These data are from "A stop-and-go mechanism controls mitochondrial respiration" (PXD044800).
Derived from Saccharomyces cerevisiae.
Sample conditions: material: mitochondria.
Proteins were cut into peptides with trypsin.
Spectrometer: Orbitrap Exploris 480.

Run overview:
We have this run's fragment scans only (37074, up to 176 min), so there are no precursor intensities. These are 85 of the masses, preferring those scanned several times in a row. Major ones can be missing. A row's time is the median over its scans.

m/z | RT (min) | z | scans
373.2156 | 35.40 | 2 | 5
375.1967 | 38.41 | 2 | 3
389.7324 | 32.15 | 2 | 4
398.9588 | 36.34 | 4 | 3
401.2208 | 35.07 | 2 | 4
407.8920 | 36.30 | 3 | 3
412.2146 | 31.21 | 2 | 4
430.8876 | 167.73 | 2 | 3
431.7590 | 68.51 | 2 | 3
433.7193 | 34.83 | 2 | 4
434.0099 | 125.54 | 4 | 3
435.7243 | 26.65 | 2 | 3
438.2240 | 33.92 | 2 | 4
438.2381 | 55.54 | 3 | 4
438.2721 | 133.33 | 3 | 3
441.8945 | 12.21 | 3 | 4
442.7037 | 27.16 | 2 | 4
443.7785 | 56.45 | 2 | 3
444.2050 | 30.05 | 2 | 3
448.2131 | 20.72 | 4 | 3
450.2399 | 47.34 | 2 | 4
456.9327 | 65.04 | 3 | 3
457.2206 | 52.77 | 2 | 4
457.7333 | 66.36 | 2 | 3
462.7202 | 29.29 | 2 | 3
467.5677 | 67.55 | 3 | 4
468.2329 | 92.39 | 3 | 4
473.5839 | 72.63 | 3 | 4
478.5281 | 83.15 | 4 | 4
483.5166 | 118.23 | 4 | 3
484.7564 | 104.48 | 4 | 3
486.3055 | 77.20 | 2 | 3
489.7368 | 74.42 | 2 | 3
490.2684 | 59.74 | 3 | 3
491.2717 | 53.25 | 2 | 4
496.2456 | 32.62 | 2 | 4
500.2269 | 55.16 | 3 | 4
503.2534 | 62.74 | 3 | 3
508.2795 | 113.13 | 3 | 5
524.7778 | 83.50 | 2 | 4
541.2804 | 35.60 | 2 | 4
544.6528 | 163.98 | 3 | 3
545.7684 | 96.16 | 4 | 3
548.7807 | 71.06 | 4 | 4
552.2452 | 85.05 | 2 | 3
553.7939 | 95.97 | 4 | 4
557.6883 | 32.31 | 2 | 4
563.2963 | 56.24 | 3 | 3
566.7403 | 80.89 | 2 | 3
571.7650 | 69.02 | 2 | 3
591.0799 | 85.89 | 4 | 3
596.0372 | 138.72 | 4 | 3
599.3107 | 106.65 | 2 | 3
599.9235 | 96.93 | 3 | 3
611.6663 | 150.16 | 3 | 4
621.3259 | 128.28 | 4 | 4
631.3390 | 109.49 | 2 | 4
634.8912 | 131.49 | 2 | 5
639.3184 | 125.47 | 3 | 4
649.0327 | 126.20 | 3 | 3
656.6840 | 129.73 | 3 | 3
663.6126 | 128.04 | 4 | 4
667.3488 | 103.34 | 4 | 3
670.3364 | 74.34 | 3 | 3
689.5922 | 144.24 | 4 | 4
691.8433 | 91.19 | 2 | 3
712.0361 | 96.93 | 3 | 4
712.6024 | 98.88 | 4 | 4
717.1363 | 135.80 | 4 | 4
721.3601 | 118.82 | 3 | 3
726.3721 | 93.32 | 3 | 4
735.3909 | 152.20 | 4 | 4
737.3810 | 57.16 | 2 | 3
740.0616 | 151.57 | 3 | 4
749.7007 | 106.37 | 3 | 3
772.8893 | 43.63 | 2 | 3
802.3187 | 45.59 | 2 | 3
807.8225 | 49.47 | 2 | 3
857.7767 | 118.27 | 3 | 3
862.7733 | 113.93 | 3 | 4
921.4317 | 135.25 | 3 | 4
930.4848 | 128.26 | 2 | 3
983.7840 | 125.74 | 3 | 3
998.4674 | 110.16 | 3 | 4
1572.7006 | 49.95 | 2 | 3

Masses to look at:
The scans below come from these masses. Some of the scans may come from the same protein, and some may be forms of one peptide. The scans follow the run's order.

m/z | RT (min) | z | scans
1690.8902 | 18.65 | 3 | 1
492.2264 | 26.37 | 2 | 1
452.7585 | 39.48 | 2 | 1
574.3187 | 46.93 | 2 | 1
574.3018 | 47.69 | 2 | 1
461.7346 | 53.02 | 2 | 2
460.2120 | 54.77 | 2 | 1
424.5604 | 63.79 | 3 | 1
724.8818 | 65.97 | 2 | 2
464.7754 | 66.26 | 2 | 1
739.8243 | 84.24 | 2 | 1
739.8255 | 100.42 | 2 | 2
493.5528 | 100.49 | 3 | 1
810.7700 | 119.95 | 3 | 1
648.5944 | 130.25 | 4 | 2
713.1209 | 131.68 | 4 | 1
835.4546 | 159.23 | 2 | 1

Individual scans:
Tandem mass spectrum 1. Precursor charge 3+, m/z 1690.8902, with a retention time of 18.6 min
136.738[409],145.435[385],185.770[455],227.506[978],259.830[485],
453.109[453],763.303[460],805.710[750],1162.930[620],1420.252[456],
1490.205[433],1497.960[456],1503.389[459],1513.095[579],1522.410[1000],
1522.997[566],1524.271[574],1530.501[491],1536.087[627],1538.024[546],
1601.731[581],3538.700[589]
Top hit: unidentified

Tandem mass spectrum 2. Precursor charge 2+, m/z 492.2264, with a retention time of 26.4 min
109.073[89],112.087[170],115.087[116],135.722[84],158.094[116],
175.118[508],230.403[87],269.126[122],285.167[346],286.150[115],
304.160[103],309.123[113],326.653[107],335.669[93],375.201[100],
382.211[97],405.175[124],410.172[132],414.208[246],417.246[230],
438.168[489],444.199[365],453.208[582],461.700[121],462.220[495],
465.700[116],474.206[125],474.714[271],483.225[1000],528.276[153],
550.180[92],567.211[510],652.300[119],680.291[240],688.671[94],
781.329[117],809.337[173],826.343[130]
Top hit: AGREELER with an aluminium ion in place of three protons (+23.958 Da) (unlocalised) (fairly confident)
Fragment assignments: 112.087 (imm(R-NH3)) | 158.094 (y1-NH3) | 175.118 (y1) | 285.167 (b3) | 286.150 (y2-H2O) | 304.160 (y2) | 405.175 (b7²⁺) | 410.172 (a4) | 417.246 (y3) | 438.168 (b4) | 483.225 (precursor-H2O²⁺) | 528.276 (y4-H2O) | 550.180 (b5-NH3) | 567.211 (b5) | 652.300 (a6) | 680.291 (b6) | 809.337 (b7)

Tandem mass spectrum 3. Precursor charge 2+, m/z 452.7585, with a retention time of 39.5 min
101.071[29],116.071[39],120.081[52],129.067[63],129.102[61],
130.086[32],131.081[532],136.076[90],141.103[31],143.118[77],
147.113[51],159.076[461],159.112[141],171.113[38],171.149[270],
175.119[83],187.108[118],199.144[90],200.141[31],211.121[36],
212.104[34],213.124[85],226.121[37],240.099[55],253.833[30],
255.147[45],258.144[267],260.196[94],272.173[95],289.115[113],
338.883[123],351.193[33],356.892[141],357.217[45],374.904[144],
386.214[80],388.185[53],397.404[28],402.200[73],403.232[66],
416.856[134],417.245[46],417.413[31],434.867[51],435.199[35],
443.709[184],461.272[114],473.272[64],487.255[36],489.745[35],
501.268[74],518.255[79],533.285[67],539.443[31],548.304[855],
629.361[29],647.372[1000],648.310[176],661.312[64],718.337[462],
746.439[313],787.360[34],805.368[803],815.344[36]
Top hit: SAVVSSNIK (confident)
Fragment assignments: 129.102 (y1-H2O) | 130.086 (y1-NH3) | 131.081 (a2) | 143.118 (internal-AV-CO) | 147.113 (y1) | 159.076 (b2) | 159.112 (internal-VS-CO) | 171.113 (internal-AV) | 171.149 (internal-VV-CO) | 187.108 (internal-VS) | 199.144 (internal-VV) | 258.144 (b3) | 260.196 (y2) | 289.115 (internal-SSN) | 357.217 (b4) | 388.185 (internal-VSSN) | 402.200 (internal-SSNI) | 461.272 (y4) | 548.304 (y5) | 629.361 (y6-H2O) | 647.372 (y6) | 746.439 (y7)

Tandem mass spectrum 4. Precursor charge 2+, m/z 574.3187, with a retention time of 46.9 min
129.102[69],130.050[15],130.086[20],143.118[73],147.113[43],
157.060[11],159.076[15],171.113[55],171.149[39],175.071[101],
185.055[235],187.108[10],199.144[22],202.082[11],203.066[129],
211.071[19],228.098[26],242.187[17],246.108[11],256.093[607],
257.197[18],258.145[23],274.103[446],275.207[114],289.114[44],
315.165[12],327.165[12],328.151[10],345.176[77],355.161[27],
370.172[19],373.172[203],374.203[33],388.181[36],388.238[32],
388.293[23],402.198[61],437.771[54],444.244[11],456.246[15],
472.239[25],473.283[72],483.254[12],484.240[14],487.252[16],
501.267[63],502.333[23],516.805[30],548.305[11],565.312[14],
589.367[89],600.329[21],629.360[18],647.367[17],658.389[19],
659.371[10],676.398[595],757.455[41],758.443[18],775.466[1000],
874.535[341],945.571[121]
Top hit: DSAVVSSNIKK (confident)
Fragment assignments: 129.102 (y1-H2O) | 130.086 (y1-NH3) | 143.118 (internal-AV-CO) | 147.113 (y1) | 159.076 (internal-SA) | 171.113 (internal-AV) | 171.149 (internal-VV-CO) | 175.071 (a2) | 185.055 (b2-H2O) | 187.108 (internal-VS) | 199.144 (internal-VV) | 202.082 (internal-SN) | 203.066 (b2) | 242.187 (internal-IK) | 246.108 (a3) | 256.093 (b3-H2O) | 257.197 (y2-H2O) | 258.145 (internal-SAV) | 274.103 (b3) | 275.207 (y2) | 289.114 (internal-SSN) | 315.165 (internal-SNI) | 345.176 (a4) | 355.161 (b4-H2O) | 373.172 (b4) | 388.181 (internal-VSSN) | 388.238 (y7²⁺) | 388.293 (y3) | 402.198 (internal-SSNI) | 437.771 (y8²⁺) | 444.244 (a5) | 472.239 (b5) | 501.267 (b10²⁺) | 502.333 (y4) | 516.805 (y10²⁺) | 565.312 (precursor-H2O²⁺) | 589.367 (y5) | 658.389 (y6-H2O) | 659.371 (y6-NH3) | 676.398 (y6) | 757.455 (y7-H2O) | 758.443 (y7-NH3) | 775.466 (y7) | 874.535 (y8) | 945.571 (y9)

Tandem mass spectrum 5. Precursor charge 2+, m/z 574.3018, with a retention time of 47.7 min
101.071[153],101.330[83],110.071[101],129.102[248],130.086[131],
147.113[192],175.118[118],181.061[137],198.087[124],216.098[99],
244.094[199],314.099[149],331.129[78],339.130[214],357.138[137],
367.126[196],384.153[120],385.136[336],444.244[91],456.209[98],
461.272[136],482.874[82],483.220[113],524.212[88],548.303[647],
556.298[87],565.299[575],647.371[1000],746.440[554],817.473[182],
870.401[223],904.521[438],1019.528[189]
Compared with scan 3, this peptide measures about 243.09 Da heavier. The peaks in common include that scan's y1, y4, y5, y6 and y7.
Top hit: QDSAVVSSNIK (confident)
Fragment assignments: 101.071 (a1) | 129.102 (y1-H2O) | 130.086 (y1-NH3) | 147.113 (y1) | 216.098 (a2) | 244.094 (b2) | 314.099 (b3-NH3) | 331.129 (b3) | 384.153 (b4-H2O) | 385.136 (b4-NH3) | 444.244 (y4-NH3) | 461.272 (y4) | 483.220 (b5-H2O) | 548.303 (y5) | 565.299 (precursor-H2O²⁺) | 647.371 (y6) | 746.440 (y7) | 817.473 (y8) | 870.401 (b9-H2O) | 904.521 (y9) | 1019.528 (y10)

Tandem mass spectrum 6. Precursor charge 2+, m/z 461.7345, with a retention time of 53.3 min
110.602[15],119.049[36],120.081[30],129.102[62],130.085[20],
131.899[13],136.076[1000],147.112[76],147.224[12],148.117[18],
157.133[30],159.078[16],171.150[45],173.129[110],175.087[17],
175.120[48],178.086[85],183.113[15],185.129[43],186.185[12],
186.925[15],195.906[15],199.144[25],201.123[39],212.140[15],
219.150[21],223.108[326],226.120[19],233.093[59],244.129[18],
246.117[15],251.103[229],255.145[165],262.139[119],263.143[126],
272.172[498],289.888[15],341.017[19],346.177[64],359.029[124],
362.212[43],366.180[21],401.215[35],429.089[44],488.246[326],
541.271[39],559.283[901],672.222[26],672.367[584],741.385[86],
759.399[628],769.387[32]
Top hit: YSIASQ[Deamidated]PR (confident)
Fragment assignments: 136.076 (imm(Y)) | 157.133 (internal-IA-CO) | 159.078 (internal-AS) | 173.129 (internal-SI-CO) | 175.120 (y1) | 183.113 (internal-SI-H2O) | 185.129 (internal-IA) | 201.123 (internal-SI) | 223.108 (a2) | 233.093 (b2-H2O) | 251.103 (b2) | 255.145 (y2-NH3) | 272.172 (y2) | 346.177 (b3-H2O) | 401.215 (y3) | 488.246 (y4) | 541.271 (y5-H2O) | 559.283 (y5) | 672.367 (y6) | 741.385 (y7-H2O) | 759.399 (y7)

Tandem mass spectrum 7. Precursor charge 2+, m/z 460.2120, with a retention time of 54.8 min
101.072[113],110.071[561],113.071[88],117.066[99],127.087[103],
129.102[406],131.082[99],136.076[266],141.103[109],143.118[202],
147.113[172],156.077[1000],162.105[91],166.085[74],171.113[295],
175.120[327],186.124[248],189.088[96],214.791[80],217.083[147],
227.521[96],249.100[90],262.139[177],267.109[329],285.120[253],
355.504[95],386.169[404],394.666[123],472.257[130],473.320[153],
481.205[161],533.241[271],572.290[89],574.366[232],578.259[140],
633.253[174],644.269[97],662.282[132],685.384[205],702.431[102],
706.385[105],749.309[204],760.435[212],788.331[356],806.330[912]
Top hit: IGSEFTEH (confident)
Fragment assignments: 110.071 (imm(H)) | 143.118 (a2) | 156.077 (y1) | 171.113 (b2) | 189.088 (internal-SE-CO) | 217.083 (internal-SE) | 267.109 (y2-H2O) | 285.120 (y2) | 386.169 (y3) | 394.666 (y7-H2O²⁺) | 533.241 (y4) | 644.269 (y5-H2O) | 662.282 (y5) | 749.309 (y6) | 788.331 (y7-H2O) | 806.330 (y7)

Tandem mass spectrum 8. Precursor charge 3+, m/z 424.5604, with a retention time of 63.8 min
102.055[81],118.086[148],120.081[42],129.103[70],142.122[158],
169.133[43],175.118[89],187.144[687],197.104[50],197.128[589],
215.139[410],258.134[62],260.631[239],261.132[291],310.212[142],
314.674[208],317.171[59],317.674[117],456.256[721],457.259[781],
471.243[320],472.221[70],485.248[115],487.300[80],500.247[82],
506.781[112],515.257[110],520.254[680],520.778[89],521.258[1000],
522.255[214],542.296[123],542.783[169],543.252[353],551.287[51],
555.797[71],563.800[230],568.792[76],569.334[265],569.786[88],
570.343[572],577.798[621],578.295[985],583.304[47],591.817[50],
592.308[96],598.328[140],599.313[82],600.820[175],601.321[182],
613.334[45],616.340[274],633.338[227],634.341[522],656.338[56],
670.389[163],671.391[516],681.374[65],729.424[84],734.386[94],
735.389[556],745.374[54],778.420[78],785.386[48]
Top hit: AGREELERVNV (confident)
Fragment assignments: 102.055 (imm(E)) | 118.086 (y1) | 471.243 (b8²⁺) | 485.248 (y8-H2O²⁺) | 487.300 (y4) | 515.257 (a5) | 520.778 (b9²⁺) | 543.252 (b5) | 563.800 (y9-NH3²⁺) | 568.792 (b10-H2O²⁺) | 577.798 (b10²⁺) | 591.817 (y10-H2O²⁺) | 592.308 (y10-NH3²⁺) | 598.328 (y5-H2O) | 599.313 (y5-NH3) | 600.820 (y10²⁺) | 601.321 (y10²⁺+i) | 616.340 (y5) | 656.338 (b6) | 729.424 (y6)

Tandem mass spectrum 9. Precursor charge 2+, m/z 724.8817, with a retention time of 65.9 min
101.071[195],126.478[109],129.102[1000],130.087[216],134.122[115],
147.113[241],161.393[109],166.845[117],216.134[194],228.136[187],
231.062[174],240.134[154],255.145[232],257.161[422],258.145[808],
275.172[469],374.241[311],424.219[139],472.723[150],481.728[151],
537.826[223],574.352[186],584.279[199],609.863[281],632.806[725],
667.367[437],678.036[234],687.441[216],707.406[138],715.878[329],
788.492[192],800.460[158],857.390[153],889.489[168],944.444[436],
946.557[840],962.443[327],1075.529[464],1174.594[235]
Top hit: DDGSKGTTLSLVQK (confident)
Fragment assignments: 101.071 (imm(Q)) | 129.102 (y1-H2O) | 130.087 (y1-NH3) | 147.113 (y1) | 216.134 (internal-SK) | 228.136 (internal-VQ) | 231.062 (b2) | 257.161 (y2-H2O) | 258.145 (y2-NH3) | 275.172 (y2) | 374.241 (y3) | 472.723 (b10-H2O²⁺) | 481.728 (b10²⁺) | 537.826 (y10²⁺) | 574.352 (y5) | 609.863 (y12²⁺) | 667.367 (y13²⁺) | 687.441 (y6) | 715.878 (precursor-H2O²⁺) | 788.492 (y7) | 946.557 (y9) | 962.443 (b10) | 1075.529 (b11) | 1174.594 (b12)

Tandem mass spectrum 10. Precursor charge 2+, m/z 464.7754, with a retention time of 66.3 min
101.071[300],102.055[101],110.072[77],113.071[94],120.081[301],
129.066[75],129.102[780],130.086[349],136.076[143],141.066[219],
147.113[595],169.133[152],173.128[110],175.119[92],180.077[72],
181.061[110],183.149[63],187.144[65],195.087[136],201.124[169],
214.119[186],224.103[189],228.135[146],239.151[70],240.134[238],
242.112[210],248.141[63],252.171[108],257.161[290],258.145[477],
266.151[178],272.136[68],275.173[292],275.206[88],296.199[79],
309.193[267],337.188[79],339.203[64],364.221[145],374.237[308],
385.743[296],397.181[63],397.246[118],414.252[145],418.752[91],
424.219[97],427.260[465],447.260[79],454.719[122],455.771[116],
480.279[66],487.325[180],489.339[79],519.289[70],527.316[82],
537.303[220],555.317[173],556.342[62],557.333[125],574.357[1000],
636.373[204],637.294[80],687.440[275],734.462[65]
Against scan 9, the neutral mass is about 520.21 Da lighter. Recurring here: that scan's y1, y2, y3, y5 and y6. Shifted by that mass: scan 9's b11 to 555.317 (b6 here).
Top hit: GT[Dehydrated]TLSLVQK (tentative); or GTT[Dehydrated]LSLVQK (doubtful)
Fragment assignments for the first candidate: 101.071 (imm(Q)) | 113.071 (a2) | 129.102 (y1-H2O) | 130.086 (y1-NH3) | 141.066 (b2) | 147.113 (y1) | 173.128 (internal-LS-CO) | 201.124 (internal-LS) | 214.119 (a3) | 224.103 (b3-H2O) | 228.135 (internal-VQ) | 242.112 (b3) | 257.161 (y2-H2O) | 258.145 (y2-NH3) | 275.173 (y2) | 337.188 (b4-H2O) | 374.237 (y3) | 385.743 (y7-H2O²⁺) | 424.219 (b5-H2O) | 427.260 (y8-H2O²⁺) | 455.771 (precursor-H2O²⁺) | 487.325 (y4) | 527.316 (a6) | 537.303 (b6-H2O) | 555.317 (b6) | 556.342 (y5-H2O) | 557.333 (y5-NH3) | 574.357 (y5) | 636.373 (b7-H2O) | 687.440 (y6)

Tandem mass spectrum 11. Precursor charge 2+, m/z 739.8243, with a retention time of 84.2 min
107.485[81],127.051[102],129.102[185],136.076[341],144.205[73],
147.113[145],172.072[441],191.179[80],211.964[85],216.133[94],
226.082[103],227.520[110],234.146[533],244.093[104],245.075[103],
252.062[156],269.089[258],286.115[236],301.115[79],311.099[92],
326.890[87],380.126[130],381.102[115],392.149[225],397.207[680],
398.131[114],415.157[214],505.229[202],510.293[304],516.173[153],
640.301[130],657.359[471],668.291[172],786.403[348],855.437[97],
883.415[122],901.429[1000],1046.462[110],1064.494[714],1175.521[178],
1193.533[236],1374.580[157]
Top hit: NGNEYN[Deamidated]EFLYSK (confident)
Fragment assignments: 129.102 (y1-H2O) | 136.076 (imm(Y)) | 147.113 (y1) | 172.072 (b2) | 216.133 (y2-H2O) | 226.082 (internal-NE-H2O) | 234.146 (y2) | 244.093 (internal-NE) | 245.075 (internal-N[Deamidated]E) | 269.089 (b3-NH3) | 286.115 (b3) | 301.115 (internal-GNE) | 397.207 (y3) | 398.131 (b4-NH3) | 415.157 (b4) | 505.229 (internal-N[Deamidated]EFL) | 510.293 (y4) | 657.359 (y5) | 786.403 (y6) | 883.415 (y7-H2O) | 901.429 (y7) | 1064.494 (y8) | 1175.521 (y9-H2O) | 1193.533 (y9)

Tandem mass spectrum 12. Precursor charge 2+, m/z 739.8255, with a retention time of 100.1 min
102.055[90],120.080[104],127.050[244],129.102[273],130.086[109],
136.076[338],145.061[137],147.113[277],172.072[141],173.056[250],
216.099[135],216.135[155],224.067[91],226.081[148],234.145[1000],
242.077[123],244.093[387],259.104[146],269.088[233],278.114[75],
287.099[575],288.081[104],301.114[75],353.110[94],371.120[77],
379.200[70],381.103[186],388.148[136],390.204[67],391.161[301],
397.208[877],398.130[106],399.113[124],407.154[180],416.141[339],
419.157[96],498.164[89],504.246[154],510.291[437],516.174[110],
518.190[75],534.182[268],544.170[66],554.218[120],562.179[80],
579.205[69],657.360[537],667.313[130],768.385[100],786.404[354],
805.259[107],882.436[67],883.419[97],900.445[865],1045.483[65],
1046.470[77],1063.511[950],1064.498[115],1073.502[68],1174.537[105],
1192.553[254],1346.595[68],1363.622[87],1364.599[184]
Same precursor as scan 11, but 16 min later. A modification may sit on another residue here, which would move the fragments between the two sites. The peaks in common include that scan's y1, y2, y3, y4, y5 and y6.
Top hit: N[Deamidated]GNEYNEFLYSK (fairly confident); or NGN[Deamidated]EYNEFLYSK (doubtful)
Fragment assignments for the first candidate: 102.055 (imm(E)) | 120.080 (imm(F)) | 129.102 (y1-H2O) | 130.086 (y1-NH3) | 136.076 (imm(Y)) | 145.061 (a2) | 147.113 (y1) | 172.072 (internal-GN) | 173.056 (b2) | 216.099 (internal-NE-CO) | 216.135 (y2-H2O) | 226.081 (internal-NE-H2O) | 234.145 (y2) | 244.093 (internal-NE) | 259.104 (a3) | 269.088 (b3-H2O) | 278.114 (internal-YN) | 287.099 (b3) | 301.114 (internal-GNE) | 379.200 (y3-H2O) | 388.148 (a4) | 390.204 (internal-EFL) | 391.161 (internal-NEF) | 397.208 (y3) | 398.130 (b4-H2O) | 399.113 (b4-NH3) | 407.154 (internal-NEY) | 416.141 (b4) | 504.246 (internal-NEFL) | 510.291 (y4) | 562.179 (b5-NH3) | 579.205 (b5) | 657.360 (y5) | 786.404 (y6) | 805.259 (b7-NH3) | 882.436 (y7-H2O) | 883.419 (y7-NH3) | 900.445 (y7) | 1063.511 (y8) | 1174.537 (y9-H2O) | 1192.553 (y9) | 1346.595 (y11-NH3) | 1363.622 (y11)

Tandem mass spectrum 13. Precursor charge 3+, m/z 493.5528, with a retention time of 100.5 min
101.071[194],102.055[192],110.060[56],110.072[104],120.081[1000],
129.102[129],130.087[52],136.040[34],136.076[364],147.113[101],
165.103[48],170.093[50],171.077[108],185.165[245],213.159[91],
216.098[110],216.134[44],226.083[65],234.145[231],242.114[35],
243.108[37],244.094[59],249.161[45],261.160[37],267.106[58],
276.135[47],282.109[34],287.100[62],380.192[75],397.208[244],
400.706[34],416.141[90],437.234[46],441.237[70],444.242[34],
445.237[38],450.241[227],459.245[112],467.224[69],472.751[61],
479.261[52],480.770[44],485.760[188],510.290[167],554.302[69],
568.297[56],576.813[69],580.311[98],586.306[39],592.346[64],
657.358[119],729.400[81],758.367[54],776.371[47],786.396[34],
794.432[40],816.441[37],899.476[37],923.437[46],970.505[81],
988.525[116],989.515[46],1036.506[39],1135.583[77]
The same neutral mass as scan 12, at another charge and at about the same time. Recurring here: scan 12's b3, b4, y1, y2, y3, y4, y5 and y6.
Top hit: N[Deamidated]GNEYNEFLYSK (fairly confident); or NGN[Deamidated]EYNEFLYSK (doubtful)
Fragment assignments for the first candidate: 102.055 (imm(E)) | 120.081 (imm(F)) | 129.102 (y1-H2O) | 130.087 (y1-NH3) | 136.076 (imm(Y)) | 147.113 (y1) | 216.134 (y2-H2O) | 234.145 (y2) | 287.100 (b3) | 397.208 (y3) | 416.141 (b4) | 510.290 (y4) | 657.358 (y5) | 786.396 (y6)

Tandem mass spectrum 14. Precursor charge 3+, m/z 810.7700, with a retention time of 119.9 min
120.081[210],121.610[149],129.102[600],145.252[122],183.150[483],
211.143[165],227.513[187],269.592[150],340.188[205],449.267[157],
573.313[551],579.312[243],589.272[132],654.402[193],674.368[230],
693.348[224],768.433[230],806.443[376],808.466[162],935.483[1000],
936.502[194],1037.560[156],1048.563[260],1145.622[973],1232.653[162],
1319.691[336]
Top hit: none found

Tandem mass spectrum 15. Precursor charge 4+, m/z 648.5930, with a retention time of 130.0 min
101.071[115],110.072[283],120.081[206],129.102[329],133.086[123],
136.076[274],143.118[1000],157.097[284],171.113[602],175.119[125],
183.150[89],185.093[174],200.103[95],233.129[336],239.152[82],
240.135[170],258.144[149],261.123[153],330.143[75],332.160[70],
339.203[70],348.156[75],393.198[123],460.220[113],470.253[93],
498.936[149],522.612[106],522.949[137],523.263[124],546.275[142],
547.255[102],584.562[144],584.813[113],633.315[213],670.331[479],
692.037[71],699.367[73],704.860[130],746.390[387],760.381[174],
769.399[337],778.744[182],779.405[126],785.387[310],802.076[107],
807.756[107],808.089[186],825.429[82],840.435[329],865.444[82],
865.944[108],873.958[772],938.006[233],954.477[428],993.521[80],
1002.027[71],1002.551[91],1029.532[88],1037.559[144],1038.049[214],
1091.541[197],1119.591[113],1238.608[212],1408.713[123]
Top hit: AVSPYAQKPLQGIFHNAVFNSFR (confident)
Fragment assignments: 101.071 (imm(Q)) | 110.072 (imm(H)) | 120.081 (imm(F)) | 136.076 (imm(Y)) | 143.118 (a2) | 157.097 (internal-SP-CO) | 171.113 (b2) | 175.119 (y1) | 185.093 (internal-SP) | 200.103 (internal-AQ) | 233.129 (internal-PY-CO) | 240.135 (b3-H2O) | 258.144 (b3) | 261.123 (internal-PY) | 330.143 (internal-SPY-H2O) | 332.160 (internal-PYA) | 339.203 (internal-PLQ) | 348.156 (internal-SPY) | 460.220 (internal-PYAQ) | 523.263 (y4) | 546.275 (y9²⁺) | 670.331 (y5) | 692.037 (y18³⁺) | 704.860 (y12²⁺) | 746.390 (y19³⁺) | 760.381 (y13-NH3²⁺) | 769.399 (y6) | 778.744 (y20³⁺) | 807.756 (y21³⁺) | 808.089 (y21³⁺+i) | 825.429 (y14²⁺) | 840.435 (y7) | 865.444 (y15-NH3²⁺) | 865.944 (y15-NH3²⁺+i) | 873.958 (y15²⁺) | 938.006 (y16²⁺) | 954.477 (y8) | 993.521 (y17-NH3²⁺) | 1002.027 (y17²⁺) | 1037.559 (y18²⁺) | 1091.541 (y9) | 1238.608 (y10) | 1408.713 (y12)

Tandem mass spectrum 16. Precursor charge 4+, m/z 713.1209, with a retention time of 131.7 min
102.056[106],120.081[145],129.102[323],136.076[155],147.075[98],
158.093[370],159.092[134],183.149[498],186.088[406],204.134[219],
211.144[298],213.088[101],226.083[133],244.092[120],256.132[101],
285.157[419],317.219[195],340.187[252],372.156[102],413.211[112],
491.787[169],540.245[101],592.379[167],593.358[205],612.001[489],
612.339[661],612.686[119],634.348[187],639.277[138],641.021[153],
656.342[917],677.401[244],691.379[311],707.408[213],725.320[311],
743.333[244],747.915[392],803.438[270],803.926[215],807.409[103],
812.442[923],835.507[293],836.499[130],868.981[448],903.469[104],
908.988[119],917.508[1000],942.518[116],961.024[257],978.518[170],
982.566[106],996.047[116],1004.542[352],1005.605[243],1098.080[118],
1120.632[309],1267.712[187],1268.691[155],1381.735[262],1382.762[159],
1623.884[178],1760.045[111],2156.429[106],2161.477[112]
Top hit: NAVQNESVSSPIELNFDAVKDFKLGK (confident)
Fragment assignments: 102.056 (imm(E)) | 120.081 (imm(F)) | 129.102 (y1-H2O) | 158.093 (a2) | 183.149 (internal-PI-CO) | 186.088 (b2) | 204.134 (y2) | 211.144 (internal-PI) | 226.083 (internal-NE-H2O) | 244.092 (internal-NE) | 285.157 (b3) | 317.219 (y3) | 340.187 (internal-PIE) | 413.211 (b4) | 592.379 (y5) | 612.001 (y16³⁺) | 612.339 (y16³⁺+i) | 634.348 (y11²⁺) | 639.277 (b6-NH3) | 641.021 (y17³⁺) | 691.379 (y12²⁺) | 707.408 (y6) | 725.320 (b7-H2O) | 743.333 (b7) | 747.915 (y13²⁺) | 803.438 (y14-H2O²⁺) | 803.926 (y14-NH3²⁺) | 812.442 (y14²⁺) | 835.507 (y7) | 868.981 (y15²⁺) | 908.988 (y16-NH3²⁺) | 917.508 (y16²⁺) | 961.024 (y17²⁺) | 1004.542 (y18²⁺) | 1005.605 (y9) | 1120.632 (y10) | 1267.712 (y11) | 1381.735 (y12) | 1623.884 (y14)

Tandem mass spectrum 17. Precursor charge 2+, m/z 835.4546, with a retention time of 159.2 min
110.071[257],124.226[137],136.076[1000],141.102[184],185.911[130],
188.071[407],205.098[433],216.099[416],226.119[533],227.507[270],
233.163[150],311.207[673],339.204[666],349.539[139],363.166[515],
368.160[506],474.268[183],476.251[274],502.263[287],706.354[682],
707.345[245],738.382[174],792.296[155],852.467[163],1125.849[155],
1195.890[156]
Top hit: SQFLYVLIPAGIYW (confident)
Fragment assignments: 136.076 (imm(Y)) | 205.098 (y1) | 216.099 (b2) | 226.119 (internal-PAG) | 339.204 (internal-IPAG) | 363.166 (b3) | 368.160 (y2) | 476.251 (b4) | 502.263 (internal-PAGIY) | 706.354 (y6) | 738.382 (b6)

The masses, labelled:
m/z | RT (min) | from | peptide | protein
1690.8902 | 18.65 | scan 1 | unlabelled | -
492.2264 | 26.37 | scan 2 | AGREELER with an aluminium ion in place of three protons (+23.958 Da); the site is not settled | QCR8
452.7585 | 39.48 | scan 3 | SAVVSSNIK | QCR2
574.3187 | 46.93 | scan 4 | DSAVVSSNIKK | QCR2
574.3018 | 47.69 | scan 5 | QDSAVVSSNIK | QCR2
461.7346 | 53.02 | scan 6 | YSIASQ[Deamidated]PR | RIM1
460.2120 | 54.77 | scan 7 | IGSEFTEH | RIM1
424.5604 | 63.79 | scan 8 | AGREELERVNV | QCR8
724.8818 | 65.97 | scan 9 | DDGSKGTTLSLVQK | RIM1
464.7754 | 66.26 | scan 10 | GT[Dehydrated]TLSLVQK (site uncertain) | RIM1
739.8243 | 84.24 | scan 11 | NGNEYN[Deamidated]EFLYSK | QCR8
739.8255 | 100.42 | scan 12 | N[Deamidated]GNEYNEFLYSK (site uncertain) | QCR8
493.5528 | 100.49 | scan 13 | N[Deamidated]GNEYNEFLYSK (site uncertain) | QCR8
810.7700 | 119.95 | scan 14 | unlabelled | -
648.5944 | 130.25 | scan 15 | AVSPYAQKPLQGIFHNAVFNSFR | QCR8
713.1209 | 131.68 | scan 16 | NAVQNESVSSPIELNFDAVKDFKLGK | QCR2
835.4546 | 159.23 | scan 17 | SQFLYVLIPAGIYW | QCR8

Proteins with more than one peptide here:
- Scans 2, 8, 11, 12, 13, 15 and 17: 5 peptides of Cytochrome b-c1 complex subunit 8, mitochondrial (QCR8, P08525). These scans cover residues 28-50, 54-67 and 72-94 of its 94 residues.
- Scans 3, 4, 5 and 16: 4 peptides of Cytochrome b-c1 complex subunit 2, mitochondrial (QCR2, P07257). These scans cover residues 292-303 and 325-350 of its 368 residues.
- Scans 6, 7, 9 and 10: 4 peptides of Single-stranded DNA-binding protein RIM1, mitochondrial (RIM1, P32445). These scans cover residues 28-35, 46-53 and 98-111 of its 135 residues.